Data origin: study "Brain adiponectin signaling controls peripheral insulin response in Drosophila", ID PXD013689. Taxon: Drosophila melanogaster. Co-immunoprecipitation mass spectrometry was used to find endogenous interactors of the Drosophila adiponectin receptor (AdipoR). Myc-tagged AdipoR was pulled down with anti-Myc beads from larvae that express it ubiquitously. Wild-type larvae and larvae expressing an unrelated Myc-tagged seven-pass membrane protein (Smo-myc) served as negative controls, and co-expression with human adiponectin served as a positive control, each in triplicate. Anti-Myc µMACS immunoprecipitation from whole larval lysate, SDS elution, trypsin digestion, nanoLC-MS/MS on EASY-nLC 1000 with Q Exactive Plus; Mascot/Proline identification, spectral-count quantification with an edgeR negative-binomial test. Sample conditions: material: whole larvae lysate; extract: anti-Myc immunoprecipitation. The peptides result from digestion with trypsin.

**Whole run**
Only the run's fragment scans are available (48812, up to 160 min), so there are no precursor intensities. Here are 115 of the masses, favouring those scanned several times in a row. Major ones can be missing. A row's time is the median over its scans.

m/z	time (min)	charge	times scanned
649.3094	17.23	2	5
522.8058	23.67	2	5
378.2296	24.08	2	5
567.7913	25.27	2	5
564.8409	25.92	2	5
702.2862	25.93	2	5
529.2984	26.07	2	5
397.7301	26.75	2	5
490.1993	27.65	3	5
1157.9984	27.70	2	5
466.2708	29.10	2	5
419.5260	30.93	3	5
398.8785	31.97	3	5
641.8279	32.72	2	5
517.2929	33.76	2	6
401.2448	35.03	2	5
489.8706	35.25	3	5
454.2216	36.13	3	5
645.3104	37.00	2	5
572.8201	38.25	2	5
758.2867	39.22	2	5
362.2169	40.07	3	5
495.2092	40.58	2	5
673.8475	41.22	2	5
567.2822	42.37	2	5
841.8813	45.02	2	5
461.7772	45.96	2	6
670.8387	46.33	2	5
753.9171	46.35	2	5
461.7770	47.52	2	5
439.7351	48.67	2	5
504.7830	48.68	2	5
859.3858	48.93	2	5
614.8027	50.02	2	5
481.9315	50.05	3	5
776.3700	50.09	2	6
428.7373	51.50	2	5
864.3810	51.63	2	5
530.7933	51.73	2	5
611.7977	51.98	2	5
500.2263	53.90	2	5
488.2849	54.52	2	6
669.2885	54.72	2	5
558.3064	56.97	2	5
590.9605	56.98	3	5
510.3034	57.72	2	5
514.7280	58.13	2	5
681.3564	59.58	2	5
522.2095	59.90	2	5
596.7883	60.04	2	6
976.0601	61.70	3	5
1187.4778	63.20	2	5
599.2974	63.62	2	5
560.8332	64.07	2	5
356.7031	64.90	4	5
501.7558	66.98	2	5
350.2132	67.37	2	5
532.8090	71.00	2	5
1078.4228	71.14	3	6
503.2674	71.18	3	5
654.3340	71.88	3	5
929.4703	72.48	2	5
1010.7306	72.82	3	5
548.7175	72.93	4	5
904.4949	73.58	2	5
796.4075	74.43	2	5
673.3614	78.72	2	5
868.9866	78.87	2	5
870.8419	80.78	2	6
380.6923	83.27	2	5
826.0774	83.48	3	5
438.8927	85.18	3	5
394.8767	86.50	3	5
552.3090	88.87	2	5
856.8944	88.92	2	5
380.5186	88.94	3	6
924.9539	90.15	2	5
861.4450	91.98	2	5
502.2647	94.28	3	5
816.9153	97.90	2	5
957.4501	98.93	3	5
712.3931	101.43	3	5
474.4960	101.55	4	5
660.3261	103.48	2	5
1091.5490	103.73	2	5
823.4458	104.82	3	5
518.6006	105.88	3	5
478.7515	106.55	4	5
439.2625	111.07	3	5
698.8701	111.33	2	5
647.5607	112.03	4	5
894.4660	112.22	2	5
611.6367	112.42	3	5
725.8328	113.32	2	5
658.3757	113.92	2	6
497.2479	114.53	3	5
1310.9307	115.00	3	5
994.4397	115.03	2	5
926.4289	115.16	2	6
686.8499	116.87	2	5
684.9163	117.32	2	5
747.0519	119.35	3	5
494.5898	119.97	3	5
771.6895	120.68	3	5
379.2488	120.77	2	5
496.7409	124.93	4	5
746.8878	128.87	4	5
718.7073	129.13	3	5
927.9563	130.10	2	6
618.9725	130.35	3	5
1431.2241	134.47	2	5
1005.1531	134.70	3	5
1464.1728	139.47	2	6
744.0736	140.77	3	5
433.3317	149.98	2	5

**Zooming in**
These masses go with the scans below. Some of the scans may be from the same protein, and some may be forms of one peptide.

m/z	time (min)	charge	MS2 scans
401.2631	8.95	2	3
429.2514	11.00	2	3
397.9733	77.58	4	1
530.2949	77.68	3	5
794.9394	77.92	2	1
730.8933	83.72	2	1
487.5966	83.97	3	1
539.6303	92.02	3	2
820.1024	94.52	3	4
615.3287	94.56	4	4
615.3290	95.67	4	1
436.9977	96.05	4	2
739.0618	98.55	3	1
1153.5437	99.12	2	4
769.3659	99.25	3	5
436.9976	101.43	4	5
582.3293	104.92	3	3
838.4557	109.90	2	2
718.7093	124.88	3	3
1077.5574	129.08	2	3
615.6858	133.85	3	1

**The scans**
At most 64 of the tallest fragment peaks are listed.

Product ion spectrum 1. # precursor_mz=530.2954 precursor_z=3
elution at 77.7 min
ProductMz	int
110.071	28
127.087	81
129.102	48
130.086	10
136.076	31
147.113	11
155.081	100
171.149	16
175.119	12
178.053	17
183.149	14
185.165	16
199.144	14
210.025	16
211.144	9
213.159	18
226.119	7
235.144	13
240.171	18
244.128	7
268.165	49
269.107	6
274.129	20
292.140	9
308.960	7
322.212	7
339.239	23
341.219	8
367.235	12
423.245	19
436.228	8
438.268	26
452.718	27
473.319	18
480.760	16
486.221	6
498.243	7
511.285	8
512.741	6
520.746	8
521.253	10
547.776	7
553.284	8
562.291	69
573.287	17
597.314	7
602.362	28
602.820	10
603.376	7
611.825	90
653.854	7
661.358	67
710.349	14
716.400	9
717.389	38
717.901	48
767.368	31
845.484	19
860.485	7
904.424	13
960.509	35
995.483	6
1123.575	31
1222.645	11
Call: GPLVVYDKDEGLRK
Certainty: 0.99
Runners-up: none
Source protein: Large ribosomal subunit protein uL4 (RpL4, P09180)
Peak annotations: a2 (127.09); y1-18 (129.10); y1-17 (130.09); immonium Y (136.08); y1 (147.11); b2 (155.08); int(VV-28) (171.15); int(PL-28) (183.15); int(LV-28) (185.17); int(VV) (199.14); int(PL) (211.14); int(LV) (213.16); a3 (240.17); int(DK) (244.13); b3 (268.17); a4 (339.24); b4 (367.24); y7(2+) (423.25); y4 (473.32); y8(2+) (480.76); y13(3+) (511.29); y9-18(2+) (553.28); y9(2+) (562.29); y5 (602.36); y10-18(2+) (602.82); y10(2+) (611.83); y11(2+) (661.36); y6 (717.39); y12(2+) (717.90); y7 (845.48); y8 (960.51); y9 (1123.58); y10 (1222.65)
Another precursor seems to contribute: GPHGHHGFGR (2+, m/z 529.76): y1 (175.12); b3 (292.14); y4 (436.23); b5 (486.22); y5 (573.29); y6 (710.35); y7 (767.37); y8 (904.42)

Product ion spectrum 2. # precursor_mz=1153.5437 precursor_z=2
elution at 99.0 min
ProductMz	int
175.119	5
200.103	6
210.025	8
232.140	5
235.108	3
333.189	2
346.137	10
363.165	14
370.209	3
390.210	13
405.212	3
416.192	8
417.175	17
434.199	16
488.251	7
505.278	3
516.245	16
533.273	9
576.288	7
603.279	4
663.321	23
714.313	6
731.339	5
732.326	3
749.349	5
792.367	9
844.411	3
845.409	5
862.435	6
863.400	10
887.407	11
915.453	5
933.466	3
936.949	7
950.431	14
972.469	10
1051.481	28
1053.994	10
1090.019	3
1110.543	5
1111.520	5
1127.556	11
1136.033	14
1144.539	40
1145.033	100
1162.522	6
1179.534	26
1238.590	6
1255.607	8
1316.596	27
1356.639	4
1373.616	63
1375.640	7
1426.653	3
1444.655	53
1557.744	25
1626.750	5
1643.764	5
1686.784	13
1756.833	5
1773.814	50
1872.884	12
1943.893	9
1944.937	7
Call: QAYAVSELAGHQTSAESWGTGR
Certainty: 0.99
Runners-up: none
Source protein: Large ribosomal subunit protein uL4 (RpL4, P09180)
Peak annotations: y1 (175.12); b2 (200.10); y2 (232.14); int(AY) (235.11); y3 (333.19); b3-17 (346.14); b3 (363.17); y4 (390.21); int(AYAV) (405.21); b4-18 (416.19); b4-17 (417.18); b4 (434.20); a5 (505.28); b5-17 (516.25); b5 (533.27); y5 (576.29); b6-17 (603.28); y6 (663.32); y14-17(2+) (714.31); b7-18 (731.34); b7-17 (732.33); b7 (749.35); y7 (792.37); b8-18 (844.41); b8-17 (845.41); b8 (862.44); y8 (863.40); y17(2+) (887.41); b9-18 (915.45); b9 (933.47); y18(2+) (936.95); y9 (950.43); y19(2+) (972.47); y10 (1051.48); y20(2+) (1053.99); b11 (1127.56); prec-18(2+) (1144.54); prec-17(2+) (1145.03); y11-17 (1162.52); y11 (1179.53); b12-17 (1238.59); b12 (1255.61); y12 (1316.60); b13 (1356.64); y13 (1373.62); b14-17 (1426.65); y14 (1444.66); y15 (1557.74); b16-17 (1626.75); b16 (1643.76); y16 (1686.78); y17 (1773.81); y18 (1872.88)

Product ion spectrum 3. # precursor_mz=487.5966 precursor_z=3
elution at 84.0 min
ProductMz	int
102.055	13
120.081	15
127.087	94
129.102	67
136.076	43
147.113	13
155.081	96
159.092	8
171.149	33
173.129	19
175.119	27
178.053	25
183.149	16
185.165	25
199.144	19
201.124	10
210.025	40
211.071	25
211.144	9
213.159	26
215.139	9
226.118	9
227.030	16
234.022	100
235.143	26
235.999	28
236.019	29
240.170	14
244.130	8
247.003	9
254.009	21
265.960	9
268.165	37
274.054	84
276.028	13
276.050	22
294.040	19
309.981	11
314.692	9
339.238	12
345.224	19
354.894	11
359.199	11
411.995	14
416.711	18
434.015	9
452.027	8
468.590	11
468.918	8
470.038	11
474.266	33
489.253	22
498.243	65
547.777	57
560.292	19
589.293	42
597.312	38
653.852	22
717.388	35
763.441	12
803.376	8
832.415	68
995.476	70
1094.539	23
Compared with scan 1, this peptide measures about 128.10 Da lighter. Recurring here: scan 1's b2 and b3. Moved by the same mass, divided by the ion's charge: scan 1's y4 to 345.22 (y3 here), y5 to 474.27 (y4 here), y6 to 589.29 (y5 here), y7 to 717.39 (y6 here), y7(2+) to 359.20 (y6(2+) here).
Call: GPLVVYDKDEGLR
Certainty: 0.99
Runners-up: none
Source protein: Large ribosomal subunit protein uL4 (RpL4, P09180)
Peak annotations: immonium E (102.06); a2 (127.09); immonium Y (136.08); b2 (155.08); int(VV-28) (171.15); y1 (175.12); int(PL-28) (183.15); int(LV-28) (185.17); int(VV) (199.14); int(PL) (211.14); int(LV) (213.16); a3 (240.17); int(DK) (244.13); b3 (268.17); y3 (345.22); y6(2+) (359.20); y7(2+) (416.71); y12(3+) (468.59); y4 (474.27); y8(2+) (498.24); y9(2+) (547.78); y5 (589.29); y10(2+) (597.31); y11(2+) (653.85); y6 (717.39); y7 (832.42); y8 (995.48); y9 (1094.54)

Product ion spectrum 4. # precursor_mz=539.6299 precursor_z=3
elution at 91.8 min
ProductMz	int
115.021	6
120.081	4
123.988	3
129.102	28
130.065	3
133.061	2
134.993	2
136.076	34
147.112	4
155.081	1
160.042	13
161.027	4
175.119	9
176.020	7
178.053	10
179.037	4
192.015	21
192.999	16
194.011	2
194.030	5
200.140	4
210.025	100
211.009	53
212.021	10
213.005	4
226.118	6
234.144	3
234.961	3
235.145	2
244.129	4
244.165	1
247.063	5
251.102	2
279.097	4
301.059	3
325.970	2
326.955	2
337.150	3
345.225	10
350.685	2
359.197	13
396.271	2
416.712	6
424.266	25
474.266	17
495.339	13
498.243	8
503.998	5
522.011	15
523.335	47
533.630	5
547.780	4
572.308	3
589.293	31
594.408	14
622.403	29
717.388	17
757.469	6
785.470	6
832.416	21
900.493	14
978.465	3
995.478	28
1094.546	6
Relative to scan 3, this peptide measures about 156.10 Da heavier. Recurring here: scan 3's y6, y6(2+), y7, y7(2+), y8, y8(2+), y9 and y9(2+). Shifted by that mass: that scan's b3 to 424.27 (b4 here).
Call: RGPLVVYDKDEGLR
Certainty: 0.99
Runners-up: none
Source protein: Large ribosomal subunit protein uL4 (RpL4, P09180)
Peak annotations: immonium Y (136.08); int(GP) (155.08); y1 (175.12); int(DK) (244.13); int(YD-28) (251.10); int(YD) (279.10); y3 (345.23); y6-17(2+) (350.69); y6(2+) (359.20); a4 (396.27); y7(2+) (416.71); b4 (424.27); y4 (474.27); a5 (495.34); y8(2+) (498.24); b5 (523.34); prec-18(3+) (533.63); y9(2+) (547.78); b10(2+) (572.31); y5 (589.29); a6 (594.41); b6 (622.40); y6 (717.39); a7 (757.47); b7 (785.47); y7 (832.42); b8 (900.49); y8 (995.48); y9 (1094.55)

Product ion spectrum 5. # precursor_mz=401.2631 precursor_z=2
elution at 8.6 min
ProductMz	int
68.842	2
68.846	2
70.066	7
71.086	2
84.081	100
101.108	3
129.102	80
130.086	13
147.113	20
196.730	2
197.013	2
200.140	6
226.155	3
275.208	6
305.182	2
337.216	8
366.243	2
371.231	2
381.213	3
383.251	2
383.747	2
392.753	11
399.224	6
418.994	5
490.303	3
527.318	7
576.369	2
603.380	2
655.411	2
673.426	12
Call: KPSTLKK
Certainty: 0.95
Runners-up: none
Source protein: Large ribosomal subunit protein uL4 (RpL4, P09180)
Peak annotations: immonium P (70.07); immonium K-17 (84.08); a1 (101.11); y1-18 (129.10); y1-17 (130.09); y1 (147.11); b2 (226.16); y2 (275.21); y6(2+) (337.22); prec-17(2+) (392.75); int(PSTL) (399.22); b5 (527.32); y5 (576.37); b6 (655.41); y6 (673.43)

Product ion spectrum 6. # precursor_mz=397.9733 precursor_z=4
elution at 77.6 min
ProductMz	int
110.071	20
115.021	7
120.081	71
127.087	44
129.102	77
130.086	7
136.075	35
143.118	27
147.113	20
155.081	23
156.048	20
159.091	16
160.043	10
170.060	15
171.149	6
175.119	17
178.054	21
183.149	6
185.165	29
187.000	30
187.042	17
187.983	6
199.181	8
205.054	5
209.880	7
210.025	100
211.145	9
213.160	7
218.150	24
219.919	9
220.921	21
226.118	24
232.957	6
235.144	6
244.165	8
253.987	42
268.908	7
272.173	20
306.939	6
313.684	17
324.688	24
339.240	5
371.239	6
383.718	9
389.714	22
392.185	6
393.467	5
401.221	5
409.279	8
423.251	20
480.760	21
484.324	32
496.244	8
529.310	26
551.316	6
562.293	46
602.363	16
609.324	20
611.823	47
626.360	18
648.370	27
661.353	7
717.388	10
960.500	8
Same neutral mass as scan 1, at another charge and at about the same time. Shared peaks include scan 1's y5, y6, y7(2+), y8, y8(2+), y9(2+), y10(2+) and y11(2+).
Call: GPLVVYDKDEGLRK
Certainty: 0.99
Runners-up: none
Source protein: Large ribosomal subunit protein uL4 (RpL4, P09180)
Peak annotations: a2 (127.09); y1-18 (129.10); y1-17 (130.09); immonium Y (136.08); y1 (147.11); b2 (155.08); y13(4+) (383.72); prec-18(4+) (393.47); int(PLVV) (409.28); y7(2+) (423.25); y8(2+) (480.76); y9(2+) (562.29); y5 (602.36); y10(2+) (611.82); y11(2+) (661.35); y6 (717.39); y8 (960.50)

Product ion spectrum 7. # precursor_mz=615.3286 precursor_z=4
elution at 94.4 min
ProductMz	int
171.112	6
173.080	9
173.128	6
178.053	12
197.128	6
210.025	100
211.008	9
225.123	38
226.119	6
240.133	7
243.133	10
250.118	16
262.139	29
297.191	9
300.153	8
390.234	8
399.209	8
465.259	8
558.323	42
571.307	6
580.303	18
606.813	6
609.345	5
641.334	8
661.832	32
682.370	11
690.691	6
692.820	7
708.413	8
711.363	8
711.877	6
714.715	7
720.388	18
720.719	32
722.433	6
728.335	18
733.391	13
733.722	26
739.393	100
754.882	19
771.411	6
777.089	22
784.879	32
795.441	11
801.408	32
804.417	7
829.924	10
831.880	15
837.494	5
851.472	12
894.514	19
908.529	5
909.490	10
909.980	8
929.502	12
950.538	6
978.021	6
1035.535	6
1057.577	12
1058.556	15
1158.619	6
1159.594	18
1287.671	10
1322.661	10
Call: (+42.01)-SLGNARPLVSVYTEKNEPAKDK
Certainty: 0.99
Runners-up: none
Source protein: Large ribosomal subunit protein uL4 (RpL4, P09180)
Peak annotations: int(LG) (171.11); b2-18 (225.12); b2 (243.13); y2 (262.14); int(PAK) (297.19); b3 (300.15); y3 (390.23); int(GNAR) (399.21); y8(2+) (465.26); y5 (558.32); y10(2+) (580.30); b6 (641.33); y11(2+) (661.83); y18(3+) (682.37); y12(2+) (711.36); y19(3+) (720.39); y19(3+) isotope (720.72); y20(3+) (739.39); y13(2+) (754.88); y21(3+) (777.09); y7 (801.41); y14(2+) (804.42); b8 (851.47); y16(2+) (909.49); y8 (929.50); b9 (950.54); y9 (1058.56); y10 (1159.59); y11 (1322.66)

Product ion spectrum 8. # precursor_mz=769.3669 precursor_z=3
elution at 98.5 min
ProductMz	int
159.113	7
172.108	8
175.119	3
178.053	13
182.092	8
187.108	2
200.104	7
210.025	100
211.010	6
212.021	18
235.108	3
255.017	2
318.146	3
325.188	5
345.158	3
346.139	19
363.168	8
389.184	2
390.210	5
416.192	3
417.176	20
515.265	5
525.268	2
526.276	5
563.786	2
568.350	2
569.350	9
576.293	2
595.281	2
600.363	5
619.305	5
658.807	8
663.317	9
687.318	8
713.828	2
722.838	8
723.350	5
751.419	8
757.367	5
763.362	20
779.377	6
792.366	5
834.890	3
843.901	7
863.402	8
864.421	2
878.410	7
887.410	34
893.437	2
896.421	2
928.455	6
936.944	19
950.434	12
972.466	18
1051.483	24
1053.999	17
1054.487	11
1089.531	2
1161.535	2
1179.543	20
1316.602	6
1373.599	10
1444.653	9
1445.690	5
The same neutral mass as scan 2, in a different charge state and at about the same time. Recurring here: scan 2's y10, y11, y12, y14, y17(2+), y18(2+), y19(2+) and y20(2+).
Call: QAYAVSELAGHQTSAESWGTGR
Certainty: 0.99
Runners-up: none
Source protein: Large ribosomal subunit protein uL4 (RpL4, P09180)
Peak annotations: int(VS-28) (159.11); a2 (172.11); y1 (175.12); b2-18 (182.09); int(VS) (187.11); b2 (200.10); int(AY) (235.11); b3-18 (345.16); b3-17 (346.14); b3 (363.17); y4 (390.21); b4-18 (416.19); b4-17 (417.18); b5-18 (515.27); y5 (576.29); b12-18(2+) (619.31); y12(2+) (658.81); y6 (663.32); y13(2+) (687.32); b14-17(2+) (713.83); y14(2+) (722.84); prec-18(3+) (763.36); y15(2+) (779.38); y7 (792.37); y16-18(2+) (834.89); y16(2+) (843.90); y8 (863.40); y17-18(2+) (878.41); y17(2+) (887.41); y18(2+) (936.94); y9 (950.43); y19(2+) (972.47); y10 (1051.48); y20(2+) (1054.00); y21(2+) (1089.53); y11-18 (1161.54); y11 (1179.54); y12 (1316.60); y14 (1444.65)

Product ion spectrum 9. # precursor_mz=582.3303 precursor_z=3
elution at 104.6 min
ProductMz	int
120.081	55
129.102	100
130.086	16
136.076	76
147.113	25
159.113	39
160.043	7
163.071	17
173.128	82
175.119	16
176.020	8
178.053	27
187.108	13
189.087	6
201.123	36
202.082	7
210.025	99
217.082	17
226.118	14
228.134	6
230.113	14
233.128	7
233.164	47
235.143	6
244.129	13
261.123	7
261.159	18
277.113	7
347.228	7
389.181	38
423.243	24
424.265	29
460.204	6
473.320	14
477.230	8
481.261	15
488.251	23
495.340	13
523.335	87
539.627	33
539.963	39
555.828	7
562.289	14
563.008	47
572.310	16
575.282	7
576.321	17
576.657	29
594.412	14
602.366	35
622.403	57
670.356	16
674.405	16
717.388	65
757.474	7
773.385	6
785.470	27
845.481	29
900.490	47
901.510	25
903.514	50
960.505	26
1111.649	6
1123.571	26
Against scan 4, this peptide measures about 128.10 Da heavier. Recurring here: that scan's b4, b5, b6, b7, b8 and b10(2+). Shifted by that mass, divided by the ion's charge: that scan's y3 to 473.32 (y4 here), y4 to 602.37 (y5 here), y5 to 717.39 (y6 here), y6 to 845.48 (y7 here), y6(2+) to 423.24 (y7(2+) here).
Call: RGPLVVYDKDEGLRK
Certainty: 0.99
Runners-up: none
Source protein: Large ribosomal subunit protein uL4 (RpL4, P09180)
Peak annotations: y1-18 (129.10); y1-17 (130.09); immonium Y (136.08); y1 (147.11); y7(2+) (423.24); b4 (424.27); y4 (473.32); int(VVYD) (477.23); a5 (495.34); b5 (523.34); y9(2+) (562.29); b10(2+) (572.31); prec-18(3+) (576.32); prec-17(3+) (576.66); a6 (594.41); y5 (602.37); b6 (622.40); y6 (717.39); a7 (757.47); b7 (785.47); y7 (845.48); b8 (900.49); y8 (960.51); y9 (1123.57)

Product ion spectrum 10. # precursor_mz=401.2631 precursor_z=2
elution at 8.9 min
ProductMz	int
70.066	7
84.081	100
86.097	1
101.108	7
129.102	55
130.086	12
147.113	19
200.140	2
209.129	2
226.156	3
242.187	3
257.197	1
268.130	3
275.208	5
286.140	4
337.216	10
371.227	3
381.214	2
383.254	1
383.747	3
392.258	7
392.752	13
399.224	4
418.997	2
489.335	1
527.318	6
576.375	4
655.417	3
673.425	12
The same precursor as scan 5 and at about the same time. The peaks in common include that scan's b2, b5, b6, y1, y2, y5, y6 and y6(2+).
Call: KPSTLKK
Certainty: 0.99
Runners-up: none
Source protein: Large ribosomal subunit protein uL4 (RpL4, P09180)
Peak annotations: immonium P (70.07); immonium K-17 (84.08); immonium L/I (86.10); a1 (101.11); y1-18 (129.10); y1-17 (130.09); y1 (147.11); b2-17 (209.13); b2 (226.16); y2-18 (257.20); int(PST-18) (268.13); y2 (275.21); int(PST) (286.14); y6(2+) (337.22); prec-18(2+) (392.26); prec-17(2+) (392.75); int(PSTL) (399.22); y4 (489.34); b5 (527.32); y5 (576.38); b6 (655.42); y6 (673.43)

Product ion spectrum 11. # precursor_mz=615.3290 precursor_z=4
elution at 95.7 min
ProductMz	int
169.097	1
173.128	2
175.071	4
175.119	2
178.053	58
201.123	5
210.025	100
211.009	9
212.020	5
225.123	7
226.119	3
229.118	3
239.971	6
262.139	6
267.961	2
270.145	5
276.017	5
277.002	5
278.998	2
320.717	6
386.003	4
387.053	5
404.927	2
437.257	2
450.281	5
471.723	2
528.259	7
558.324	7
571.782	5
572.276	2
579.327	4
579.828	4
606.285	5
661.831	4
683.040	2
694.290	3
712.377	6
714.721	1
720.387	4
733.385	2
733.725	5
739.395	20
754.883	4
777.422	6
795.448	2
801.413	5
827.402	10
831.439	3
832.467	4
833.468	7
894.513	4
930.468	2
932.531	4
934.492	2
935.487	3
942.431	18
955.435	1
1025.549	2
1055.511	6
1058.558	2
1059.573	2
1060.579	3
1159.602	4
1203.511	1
The same precursor as scan 7. Shared peaks include that scan's y5, y7, y9, y10, y11(2+), y13(2+), y19(3+) and y20(3+).
Call: (+42.01)-SLGNARPLVSVYTEKNEPAKDK
Certainty: 0.90
Runners-up: none
Source protein: Large ribosomal subunit protein uL4 (RpL4, P09180)
Peak annotations: b2-18 (225.12); y2 (262.14); y5 (558.32); y10-17(2+) (571.78); y11(2+) (661.83); y19(3+) (720.39); y20(3+) (739.40); y13(2+) (754.88); y7 (801.41); b8-18 (833.47); b9-18 (932.53); y9 (1058.56); y10 (1159.60)

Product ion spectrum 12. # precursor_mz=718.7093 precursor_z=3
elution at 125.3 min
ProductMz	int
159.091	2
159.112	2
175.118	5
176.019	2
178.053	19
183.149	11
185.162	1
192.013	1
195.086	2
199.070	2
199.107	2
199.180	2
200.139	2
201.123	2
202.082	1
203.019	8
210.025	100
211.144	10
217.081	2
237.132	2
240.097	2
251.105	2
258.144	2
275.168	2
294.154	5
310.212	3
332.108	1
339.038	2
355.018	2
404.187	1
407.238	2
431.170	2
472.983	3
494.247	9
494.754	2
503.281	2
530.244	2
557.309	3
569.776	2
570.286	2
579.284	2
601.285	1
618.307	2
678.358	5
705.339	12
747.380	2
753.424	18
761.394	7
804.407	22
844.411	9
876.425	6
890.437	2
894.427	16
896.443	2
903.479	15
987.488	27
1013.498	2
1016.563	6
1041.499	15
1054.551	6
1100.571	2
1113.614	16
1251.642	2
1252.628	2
Call: GHVIDGVSEFPLVVSDEVQK
Certainty: 0.99
Runners-up: none
Source protein: Large ribosomal subunit protein uL4 (RpL4, P09180)
Peak annotations: b2 (195.09); y2-17 (258.14); y2 (275.17); b3 (294.15); int(PLV) (310.21); int(SDE) (332.11); b4 (407.24); y4 (503.28); y10(2+) (557.31); b11(2+) (569.78); b6 (579.28); y5-17 (601.29); y5 (618.31); b7 (678.36); y6 (705.34); b8-18 (747.38); y7 (804.41); b9-18 (876.43); b9 (894.43); y8 (903.48); a10 (1013.50); y9 (1016.56); b10 (1041.50); y10 (1113.61); b12 (1251.64)

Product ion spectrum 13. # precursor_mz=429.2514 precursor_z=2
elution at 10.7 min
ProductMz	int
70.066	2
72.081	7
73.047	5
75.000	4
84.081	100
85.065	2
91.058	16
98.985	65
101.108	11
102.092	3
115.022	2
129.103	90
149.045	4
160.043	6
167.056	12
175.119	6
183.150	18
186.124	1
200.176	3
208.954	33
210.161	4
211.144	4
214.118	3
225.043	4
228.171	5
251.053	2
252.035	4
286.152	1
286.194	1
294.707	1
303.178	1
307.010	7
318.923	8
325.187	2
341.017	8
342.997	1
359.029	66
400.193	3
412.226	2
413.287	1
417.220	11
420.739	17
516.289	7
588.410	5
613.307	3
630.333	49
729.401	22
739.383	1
Call: KVNVNQR
Certainty: 0.99
Runners-up: none
Source protein: Large ribosomal subunit protein uL4 (RpL4, P09180)
Peak annotations: immonium V (72.08); immonium K-17 (84.08); a1 (101.11); y1 (175.12); a2 (200.18); b2-18 (210.16); b2-17 (211.14); b2 (228.17); y2-17 (286.15); y2 (303.18); b3-17 (325.19); y3-17 (400.19); y3 (417.22); prec-17(2+) (420.74); y4 (516.29); y5-17 (613.31); y5 (630.33); y6 (729.40)

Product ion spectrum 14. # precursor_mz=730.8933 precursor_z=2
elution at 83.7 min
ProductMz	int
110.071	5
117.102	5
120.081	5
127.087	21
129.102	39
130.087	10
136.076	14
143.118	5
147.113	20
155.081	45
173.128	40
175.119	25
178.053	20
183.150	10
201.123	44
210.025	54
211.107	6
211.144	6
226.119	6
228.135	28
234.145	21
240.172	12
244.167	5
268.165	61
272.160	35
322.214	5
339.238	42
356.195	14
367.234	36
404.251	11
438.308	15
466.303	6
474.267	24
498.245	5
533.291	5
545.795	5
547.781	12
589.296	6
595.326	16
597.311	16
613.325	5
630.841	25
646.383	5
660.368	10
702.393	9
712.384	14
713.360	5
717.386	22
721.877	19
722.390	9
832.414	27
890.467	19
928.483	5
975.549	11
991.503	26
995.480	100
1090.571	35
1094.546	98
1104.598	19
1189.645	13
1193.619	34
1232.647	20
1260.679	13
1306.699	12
Same neutral mass as scan 3, at another charge and at about the same time. Recurring here: that scan's y5, y6, y7, y8, y8(2+), y9, y9(2+) and y10(2+).
Call: GPLVVYDKDEGLR
Certainty: 0.99
Runners-up: none
Source protein: Large ribosomal subunit protein uL4 (RpL4, P09180)
Peak annotations: a2 (127.09); immonium Y (136.08); b2 (155.08); y1 (175.12); int(PL-28) (183.15); int(PL) (211.14); a3 (240.17); b3 (268.17); a4 (339.24); b4 (367.23); a5 (438.31); b5 (466.30); y4 (474.27); y8(2+) (498.25); y9(2+) (547.78); y5 (589.30); y10(2+) (597.31); y6 (717.39); y7 (832.41); y8 (995.48); y9 (1094.55); y10 (1193.62); y11 (1306.70)
Another precursor seems to contribute: SLAVDSNKLEGLSK (2+, m/z 730.90): y1 (147.11); b2 (201.12); y2 (234.15); b3 (272.16); y4 (404.25); y5 (533.29); y9 (975.55); y10 (1090.57); y11 (1189.65); y12 (1260.68)

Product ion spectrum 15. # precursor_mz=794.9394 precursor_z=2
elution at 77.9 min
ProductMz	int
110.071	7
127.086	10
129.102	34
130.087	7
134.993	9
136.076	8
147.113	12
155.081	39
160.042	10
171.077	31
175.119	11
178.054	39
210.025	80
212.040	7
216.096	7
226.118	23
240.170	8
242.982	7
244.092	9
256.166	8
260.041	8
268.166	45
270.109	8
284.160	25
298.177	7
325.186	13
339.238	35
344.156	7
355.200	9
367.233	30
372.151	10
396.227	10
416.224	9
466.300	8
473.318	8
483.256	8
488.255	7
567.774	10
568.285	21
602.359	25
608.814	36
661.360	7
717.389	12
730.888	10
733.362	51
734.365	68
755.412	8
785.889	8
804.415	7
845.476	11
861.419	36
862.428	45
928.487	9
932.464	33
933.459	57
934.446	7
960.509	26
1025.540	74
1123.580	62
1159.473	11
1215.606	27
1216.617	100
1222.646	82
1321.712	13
The same neutral mass as scan 1, in a different charge state and at about the same time. Recurring here: scan 1's y4, y5, y6, y7, y8, y9, y10 and y11(2+).
Call: GPLVVYDKDEGLRK
Certainty: 0.99
Runners-up: none
Source protein: Large ribosomal subunit protein uL4 (RpL4, P09180)
Peak annotations: a2 (127.09); y1-18 (129.10); y1-17 (130.09); immonium Y (136.08); y1 (147.11); b2 (155.08); a3 (240.17); b3 (268.17); a4 (339.24); b4 (367.23); b5 (466.30); y4 (473.32); y5 (602.36); y11(2+) (661.36); y6 (717.39); y7 (845.48); y8 (960.51); y9 (1123.58); y10 (1222.65); y11 (1321.71)

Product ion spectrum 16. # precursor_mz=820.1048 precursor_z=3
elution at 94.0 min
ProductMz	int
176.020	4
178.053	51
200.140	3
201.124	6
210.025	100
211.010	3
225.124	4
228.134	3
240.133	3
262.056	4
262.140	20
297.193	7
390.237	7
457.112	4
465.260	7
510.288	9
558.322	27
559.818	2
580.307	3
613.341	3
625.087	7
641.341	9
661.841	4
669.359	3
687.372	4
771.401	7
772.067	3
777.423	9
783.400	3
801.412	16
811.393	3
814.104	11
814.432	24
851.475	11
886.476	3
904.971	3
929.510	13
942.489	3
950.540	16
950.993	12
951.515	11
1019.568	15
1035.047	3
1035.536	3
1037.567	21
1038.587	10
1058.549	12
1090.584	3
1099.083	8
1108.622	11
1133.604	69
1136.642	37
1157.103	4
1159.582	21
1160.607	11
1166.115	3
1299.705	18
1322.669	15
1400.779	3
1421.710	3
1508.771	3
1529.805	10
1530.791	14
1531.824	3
The same neutral mass as scan 11, in a different charge state, but 2 min earlier. Recurring here: scan 11's y2, y5, y7, y9, y10 and y11(2+).
Call: (+42.01)-SLGNARPLVSVYTEKNEPAKDK
Certainty: 0.99
Runners-up: none
Source protein: Large ribosomal subunit protein uL4 (RpL4, P09180)
Peak annotations: int(AK) (200.14); b2-18 (225.12); y2 (262.14); int(PAK) (297.19); y3 (390.24); y8(2+) (465.26); b10-18(2+) (510.29); y5 (558.32); b11-18(2+) (559.82); y10(2+) (580.31); a6 (613.34); b6 (641.34); y11(2+) (661.84); y6-18 (669.36); y6 (687.37); y7-18 (783.40); y7 (801.41); prec-18(3+) (814.10); prec-17(3+) (814.43); b8 (851.48); b16(2+) (886.48); y8 (929.51); b17-17(2+) (942.49); b9 (950.54); b17(2+) (950.99); b10-18 (1019.57); b19(2+) (1035.05); b10 (1037.57); y9 (1058.55); b20-17(2+) (1090.58); b20(2+) (1099.08); b11 (1136.64); y10 (1159.58); b12 (1299.71); y11 (1322.67); b13 (1400.78); y12 (1421.71); y13 (1508.77); b14 (1529.81)

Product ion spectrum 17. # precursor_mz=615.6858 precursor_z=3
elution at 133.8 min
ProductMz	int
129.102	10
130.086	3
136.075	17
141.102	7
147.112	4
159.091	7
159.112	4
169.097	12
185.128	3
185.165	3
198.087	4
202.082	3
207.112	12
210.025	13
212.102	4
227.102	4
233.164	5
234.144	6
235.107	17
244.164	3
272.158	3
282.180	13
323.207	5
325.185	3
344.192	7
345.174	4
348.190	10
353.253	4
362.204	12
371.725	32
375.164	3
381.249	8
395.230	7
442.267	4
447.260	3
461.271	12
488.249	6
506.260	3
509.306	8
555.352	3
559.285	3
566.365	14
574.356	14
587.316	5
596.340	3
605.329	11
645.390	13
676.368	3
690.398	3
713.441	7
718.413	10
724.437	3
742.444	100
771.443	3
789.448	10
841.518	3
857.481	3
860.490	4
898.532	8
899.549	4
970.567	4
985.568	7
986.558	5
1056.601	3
Call: YALVSAIAASGVPALVQSK
Certainty: 0.99
Runners-up: none
Source protein: Large ribosomal subunit protein uL4 (RpL4, P09180)
Peak annotations: y1-18 (129.10); y1-17 (130.09); immonium Y (136.08); int(PA-28) (141.10); y1 (147.11); int(PA) (169.10); int(AL) (185.13); a2 (207.11); y2 (234.14); b2 (235.11); int(SAI) (272.16); int(PAL) (282.18); int(GVPA) (325.19); y3-18 (344.19); y3-17 (345.17); b3 (348.19); y3 (362.20); y7(2+) (371.73); int(VPAL) (381.25); b4 (447.26); y4 (461.27); int(PALVQ) (509.31); y5 (574.36); b6-18 (587.32); int(PALVQS) (596.34); b6 (605.33); y6 (645.39); b7 (718.41); y7-18 (724.44); y7 (742.44); b8-18 (771.44); b8 (789.45); y8 (841.52); b9 (860.49); y9 (898.53); y10 (985.57); y11 (1056.60)

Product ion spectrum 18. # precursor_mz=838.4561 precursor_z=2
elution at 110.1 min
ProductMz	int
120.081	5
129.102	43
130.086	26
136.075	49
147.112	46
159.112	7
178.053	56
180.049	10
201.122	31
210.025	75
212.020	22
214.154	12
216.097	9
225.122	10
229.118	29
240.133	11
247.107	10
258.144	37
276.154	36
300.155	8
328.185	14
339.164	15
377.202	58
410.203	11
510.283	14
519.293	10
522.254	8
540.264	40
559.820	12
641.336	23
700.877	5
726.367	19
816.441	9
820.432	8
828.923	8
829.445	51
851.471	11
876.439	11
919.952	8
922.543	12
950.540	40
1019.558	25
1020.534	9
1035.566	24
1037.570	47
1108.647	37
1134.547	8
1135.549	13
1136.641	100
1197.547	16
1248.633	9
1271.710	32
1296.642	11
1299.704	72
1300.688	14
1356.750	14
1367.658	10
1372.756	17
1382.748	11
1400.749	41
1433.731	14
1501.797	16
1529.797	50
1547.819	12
Relative to scan 7, this peptide measures about 782.39 Da lighter. Recurring here: scan 7's b3, b6, b8 and b9. Shifted by that mass: that scan's y8 to 147.11 (y1 here), y10 to 377.20 (y3 here), y11 to 540.26 (y4 here).
Call: (+42.01)-SLGNARPLVSVYTEK
Certainty: 0.99
Runners-up: none
Source protein: Large ribosomal subunit protein uL4 (RpL4, P09180)
Peak annotations: y1-18 (129.10); y1-17 (130.09); immonium Y (136.08); y1 (147.11); b2-18 (225.12); y2-18 (258.14); y2 (276.15); b3 (300.16); y3 (377.20); b10-18(2+) (510.28); b10(2+) (519.29); y4-18 (522.25); y4 (540.26); b11-18(2+) (559.82); b6 (641.34); b13(2+) (700.88); y6 (726.37); prec-18(2+) (829.45); b8 (851.47); a9 (922.54); b9 (950.54); b10-18 (1019.56); y9 (1035.57); b10 (1037.57); a11 (1108.65); b11 (1136.64); a12 (1271.71); b12 (1299.70); a13 (1372.76); b13-18 (1382.75); b13 (1400.75); a14 (1501.80); b14 (1529.80)

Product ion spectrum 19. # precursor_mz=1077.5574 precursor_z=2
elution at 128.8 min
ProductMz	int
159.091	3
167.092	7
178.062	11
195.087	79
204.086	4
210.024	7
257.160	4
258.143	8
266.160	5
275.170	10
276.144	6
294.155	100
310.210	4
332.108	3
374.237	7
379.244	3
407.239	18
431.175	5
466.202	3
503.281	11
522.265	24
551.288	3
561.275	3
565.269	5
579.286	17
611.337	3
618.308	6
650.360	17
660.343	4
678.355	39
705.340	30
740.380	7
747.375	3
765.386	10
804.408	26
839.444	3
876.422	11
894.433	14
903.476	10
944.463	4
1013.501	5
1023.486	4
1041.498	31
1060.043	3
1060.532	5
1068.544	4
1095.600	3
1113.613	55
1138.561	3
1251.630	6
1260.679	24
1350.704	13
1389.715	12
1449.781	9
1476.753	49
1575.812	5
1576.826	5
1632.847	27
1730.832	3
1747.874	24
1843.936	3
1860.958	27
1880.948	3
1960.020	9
The same neutral mass as scan 12, in a different charge state, but 3 min later. Shared peaks include scan 12's b12, y2, y4, y5, y6, y7, y8 and y10.
Call: GHVIDGVSEFPLVVSDEVQK
Certainty: 0.99
Runners-up: none
Source protein: Large ribosomal subunit protein uL4 (RpL4, P09180)
Peak annotations: a2 (167.09); b2 (195.09); y2-18 (257.16); y2-17 (258.14); a3 (266.16); y2 (275.17); b3-18 (276.14); b3 (294.16); int(PLV) (310.21); int(SDE) (332.11); y3 (374.24); a4 (379.24); b4 (407.24); int(VSDE) (431.18); y4 (503.28); b5 (522.27); a6 (551.29); b6-18 (561.28); b6 (579.29); int(PLVVSD) (611.34); y5 (618.31); a7 (650.36); b7-18 (660.34); b7 (678.36); y6 (705.34); b8-18 (747.38); b8 (765.39); y7 (804.41); b9-18 (876.42); b9 (894.43); y8 (903.48); a10 (1013.50); b10-18 (1023.49); b10 (1041.50); prec-18(2+) (1068.54); y10-18 (1095.60); y10 (1113.61); b12 (1251.63); y11 (1260.68); b13 (1350.70); y12 (1389.72); b14 (1449.78); y13 (1476.75); y14 (1575.81); y14 isotope (1576.83); y15 (1632.85); y16-17 (1730.83); y16 (1747.87); y17-17 (1843.94); y17 (1860.96); y18 (1960.02)

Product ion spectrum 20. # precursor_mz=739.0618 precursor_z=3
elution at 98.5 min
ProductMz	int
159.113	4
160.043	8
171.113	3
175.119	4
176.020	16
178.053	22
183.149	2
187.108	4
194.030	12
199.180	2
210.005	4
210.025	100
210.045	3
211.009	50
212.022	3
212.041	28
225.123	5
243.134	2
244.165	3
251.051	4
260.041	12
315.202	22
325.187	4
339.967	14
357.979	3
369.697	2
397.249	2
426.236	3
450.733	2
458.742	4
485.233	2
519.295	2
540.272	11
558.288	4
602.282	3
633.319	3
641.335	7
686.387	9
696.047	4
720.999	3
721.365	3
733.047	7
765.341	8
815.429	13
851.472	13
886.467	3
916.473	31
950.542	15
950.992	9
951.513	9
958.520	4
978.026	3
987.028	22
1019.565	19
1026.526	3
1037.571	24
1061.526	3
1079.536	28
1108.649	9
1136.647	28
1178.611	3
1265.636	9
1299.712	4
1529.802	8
Compared with scan 7, the neutral mass is about 243.12 Da lighter. The peaks in common include scan 7's b2, b6, b8 and b9. Moved by the same mass: that scan's y5 to 315.20 (y3 here), y7 to 558.29 (y5 here), y8 to 686.39 (y6 here), y9 to 815.43 (y7 here), y10 to 916.47 (y8 here).
Call: (+42.01)-SLGNARPLVSVYTEKNEPAK
Certainty: 0.99
Runners-up: none
Source protein: Large ribosomal subunit protein uL4 (RpL4, P09180)
Peak annotations: int(VS-28) (159.11); int(LG) (171.11); int(VS) (187.11); b2-18 (225.12); b2 (243.13); y3 (315.20); b7(2+) (369.70); b8(2+) (426.24); y8(2+) (458.74); b5 (485.23); b10(2+) (519.30); y9(2+) (540.27); y5 (558.29); y11(2+) (633.32); b6 (641.34); y6 (686.39); y19(3+) (696.05); b7-17 (721.37); prec-18(3+) (733.05); y7 (815.43); b8 (851.47); b16(2+) (886.47); y8 (916.47); b9 (950.54); b17(2+) (950.99); y17(2+) (958.52); y18-18(2+) (978.03); y18(2+) (987.03); b10-18 (1019.57); b19-17(2+) (1026.53); b10 (1037.57); y9-18 (1061.53); y9 (1079.54); a11 (1108.65); b11 (1136.65); y10 (1178.61); y11 (1265.64); b12 (1299.71); b14 (1529.80)

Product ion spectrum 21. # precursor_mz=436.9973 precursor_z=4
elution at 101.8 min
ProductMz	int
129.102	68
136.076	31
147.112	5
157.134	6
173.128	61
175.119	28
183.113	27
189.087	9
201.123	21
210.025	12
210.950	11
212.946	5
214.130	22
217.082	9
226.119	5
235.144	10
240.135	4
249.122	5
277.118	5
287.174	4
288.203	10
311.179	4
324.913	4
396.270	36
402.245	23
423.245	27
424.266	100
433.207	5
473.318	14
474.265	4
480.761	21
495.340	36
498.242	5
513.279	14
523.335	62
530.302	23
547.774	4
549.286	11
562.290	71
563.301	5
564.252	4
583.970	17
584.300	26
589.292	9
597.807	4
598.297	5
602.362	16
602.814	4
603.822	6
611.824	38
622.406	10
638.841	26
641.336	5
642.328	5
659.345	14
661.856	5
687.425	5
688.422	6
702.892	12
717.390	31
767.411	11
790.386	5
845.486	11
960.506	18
The same neutral mass as scan 9, in a different charge state, but 3 min earlier. Shared peaks include scan 9's y1, y4, y5, y6, y7, y7(2+), y8 and y9(2+).
Call: RGPLVVYDKDEGLRK
Certainty: 0.99
Runners-up: none
Source protein: Large ribosomal subunit protein uL4 (RpL4, P09180)
Peak annotations: y1-18 (129.10); immonium Y (136.08); y1 (147.11); b2 (214.13); b3 (311.18); a4 (396.27); y7(2+) (423.25); b4 (424.27); y4 (473.32); y8(2+) (480.76); a5 (495.34); b5 (523.34); y14(3+) (530.30); y9(2+) (562.29); b10-18(2+) (563.30); y5 (602.36); y10-18(2+) (602.81); y10(2+) (611.82); b6 (622.41); y6 (717.39); y7 (845.49); y8 (960.51)

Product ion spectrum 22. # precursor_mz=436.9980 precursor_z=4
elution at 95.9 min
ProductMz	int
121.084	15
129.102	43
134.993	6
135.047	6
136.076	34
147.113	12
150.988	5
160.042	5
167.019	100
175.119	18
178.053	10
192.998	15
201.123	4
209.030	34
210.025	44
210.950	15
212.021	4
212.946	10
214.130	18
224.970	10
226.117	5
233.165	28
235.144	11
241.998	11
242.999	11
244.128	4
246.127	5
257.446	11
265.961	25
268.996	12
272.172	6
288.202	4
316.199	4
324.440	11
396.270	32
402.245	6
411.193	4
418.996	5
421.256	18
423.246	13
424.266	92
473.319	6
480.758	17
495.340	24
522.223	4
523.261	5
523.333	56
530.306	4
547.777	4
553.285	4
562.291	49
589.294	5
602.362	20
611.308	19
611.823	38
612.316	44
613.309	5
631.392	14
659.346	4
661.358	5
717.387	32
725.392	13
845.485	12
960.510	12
The same precursor as scan 21, but 6 min earlier. Recurring here: that scan's y5, y6, y7, y7(2+), y8, y8(2+), y9(2+) and y10(2+).
Call: RGPLVVYDKDEGLRK
Certainty: 0.99
Runners-up: none
Source protein: Large ribosomal subunit protein uL4 (RpL4, P09180)
Peak annotations: y1-18 (129.10); immonium Y (136.08); y1 (147.11); b2 (214.13); a4 (396.27); y7(2+) (423.25); b4 (424.27); y4 (473.32); y8(2+) (480.76); a5 (495.34); b5 (523.33); y9-18(2+) (553.29); y9(2+) (562.29); y5 (602.36); y10(2+) (611.82); y11(2+) (661.36); y6 (717.39); y7 (845.49); y8 (960.51)

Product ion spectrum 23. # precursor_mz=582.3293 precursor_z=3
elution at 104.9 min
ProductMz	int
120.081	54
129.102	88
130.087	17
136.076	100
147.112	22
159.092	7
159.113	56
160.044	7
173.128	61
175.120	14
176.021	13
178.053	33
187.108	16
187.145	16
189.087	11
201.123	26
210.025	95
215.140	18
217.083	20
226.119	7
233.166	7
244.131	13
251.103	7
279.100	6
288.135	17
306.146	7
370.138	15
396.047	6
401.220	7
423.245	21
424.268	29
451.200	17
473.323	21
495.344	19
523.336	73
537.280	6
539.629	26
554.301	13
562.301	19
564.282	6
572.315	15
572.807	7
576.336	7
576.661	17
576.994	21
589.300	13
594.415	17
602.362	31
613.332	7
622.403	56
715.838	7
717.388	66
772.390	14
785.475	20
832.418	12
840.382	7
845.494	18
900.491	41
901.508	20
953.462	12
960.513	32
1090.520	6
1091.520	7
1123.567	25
The same precursor as scan 9 and at about the same time. Shared peaks include that scan's y4, y5, y6, y7, y7(2+), y8, y9 and y9(2+).
Call: RGPLVVYDKDEGLRK
Certainty: 0.99
Runners-up: none
Source protein: Large ribosomal subunit protein uL4 (RpL4, P09180)
Peak annotations: y1-18 (129.10); y1-17 (130.09); immonium Y (136.08); y1 (147.11); int(DK) (244.13); int(YD-28) (251.10); int(YD) (279.10); y7(2+) (423.25); b4 (424.27); y4 (473.32); a5 (495.34); b5 (523.34); y9(2+) (562.30); b10(2+) (572.32); prec-17(3+) (576.66); prec-17(3+) isotope (576.99); y5 (602.36); b6 (622.40); y6 (717.39); b7 (785.48); y7 (845.49); b8 (900.49); y8 (960.51); y9 (1123.57)

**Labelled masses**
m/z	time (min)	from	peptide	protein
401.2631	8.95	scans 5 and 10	KPSTLKK	RpL4
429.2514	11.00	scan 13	KVNVNQR	RpL4
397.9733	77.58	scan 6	GPLVVYDKDEGLRK	RpL4
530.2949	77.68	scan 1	GPLVVYDKDEGLRK	RpL4
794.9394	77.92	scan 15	GPLVVYDKDEGLRK	RpL4
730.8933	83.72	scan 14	GPLVVYDKDEGLR	RpL4
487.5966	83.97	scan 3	GPLVVYDKDEGLR	RpL4
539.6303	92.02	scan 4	RGPLVVYDKDEGLR	RpL4
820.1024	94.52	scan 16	(+42.01)-SLGNARPLVSVYTEKNEPAKDK	RpL4
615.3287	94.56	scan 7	(+42.01)-SLGNARPLVSVYTEKNEPAKDK	RpL4
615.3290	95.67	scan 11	(+42.01)-SLGNARPLVSVYTEKNEPAKDK	RpL4
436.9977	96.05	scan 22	RGPLVVYDKDEGLRK	RpL4
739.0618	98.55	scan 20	(+42.01)-SLGNARPLVSVYTEKNEPAK	RpL4
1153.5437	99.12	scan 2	QAYAVSELAGHQTSAESWGTGR	RpL4
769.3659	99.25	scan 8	QAYAVSELAGHQTSAESWGTGR	RpL4
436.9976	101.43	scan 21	RGPLVVYDKDEGLRK	RpL4
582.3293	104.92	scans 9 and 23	RGPLVVYDKDEGLRK	RpL4
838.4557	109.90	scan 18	(+42.01)-SLGNARPLVSVYTEK	RpL4
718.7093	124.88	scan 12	GHVIDGVSEFPLVVSDEVQK	RpL4
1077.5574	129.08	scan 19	GHVIDGVSEFPLVVSDEVQK	RpL4
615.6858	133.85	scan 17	YALVSAIAASGVPALVQSK	RpL4

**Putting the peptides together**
- Scans 1, 2, 3, 4, 5, 6, 7, 8, 9, 10, 11, 12, 13, 14, 15, 16, 17, 18, 19, 20, 21, 22 and 23: 12 peptides of Large ribosomal subunit protein uL4 (RpL4, P09180). These scans cover residues 2-23, 53-74, 117-123, 125-163, 208-222 and 272-278 of its 401 residues.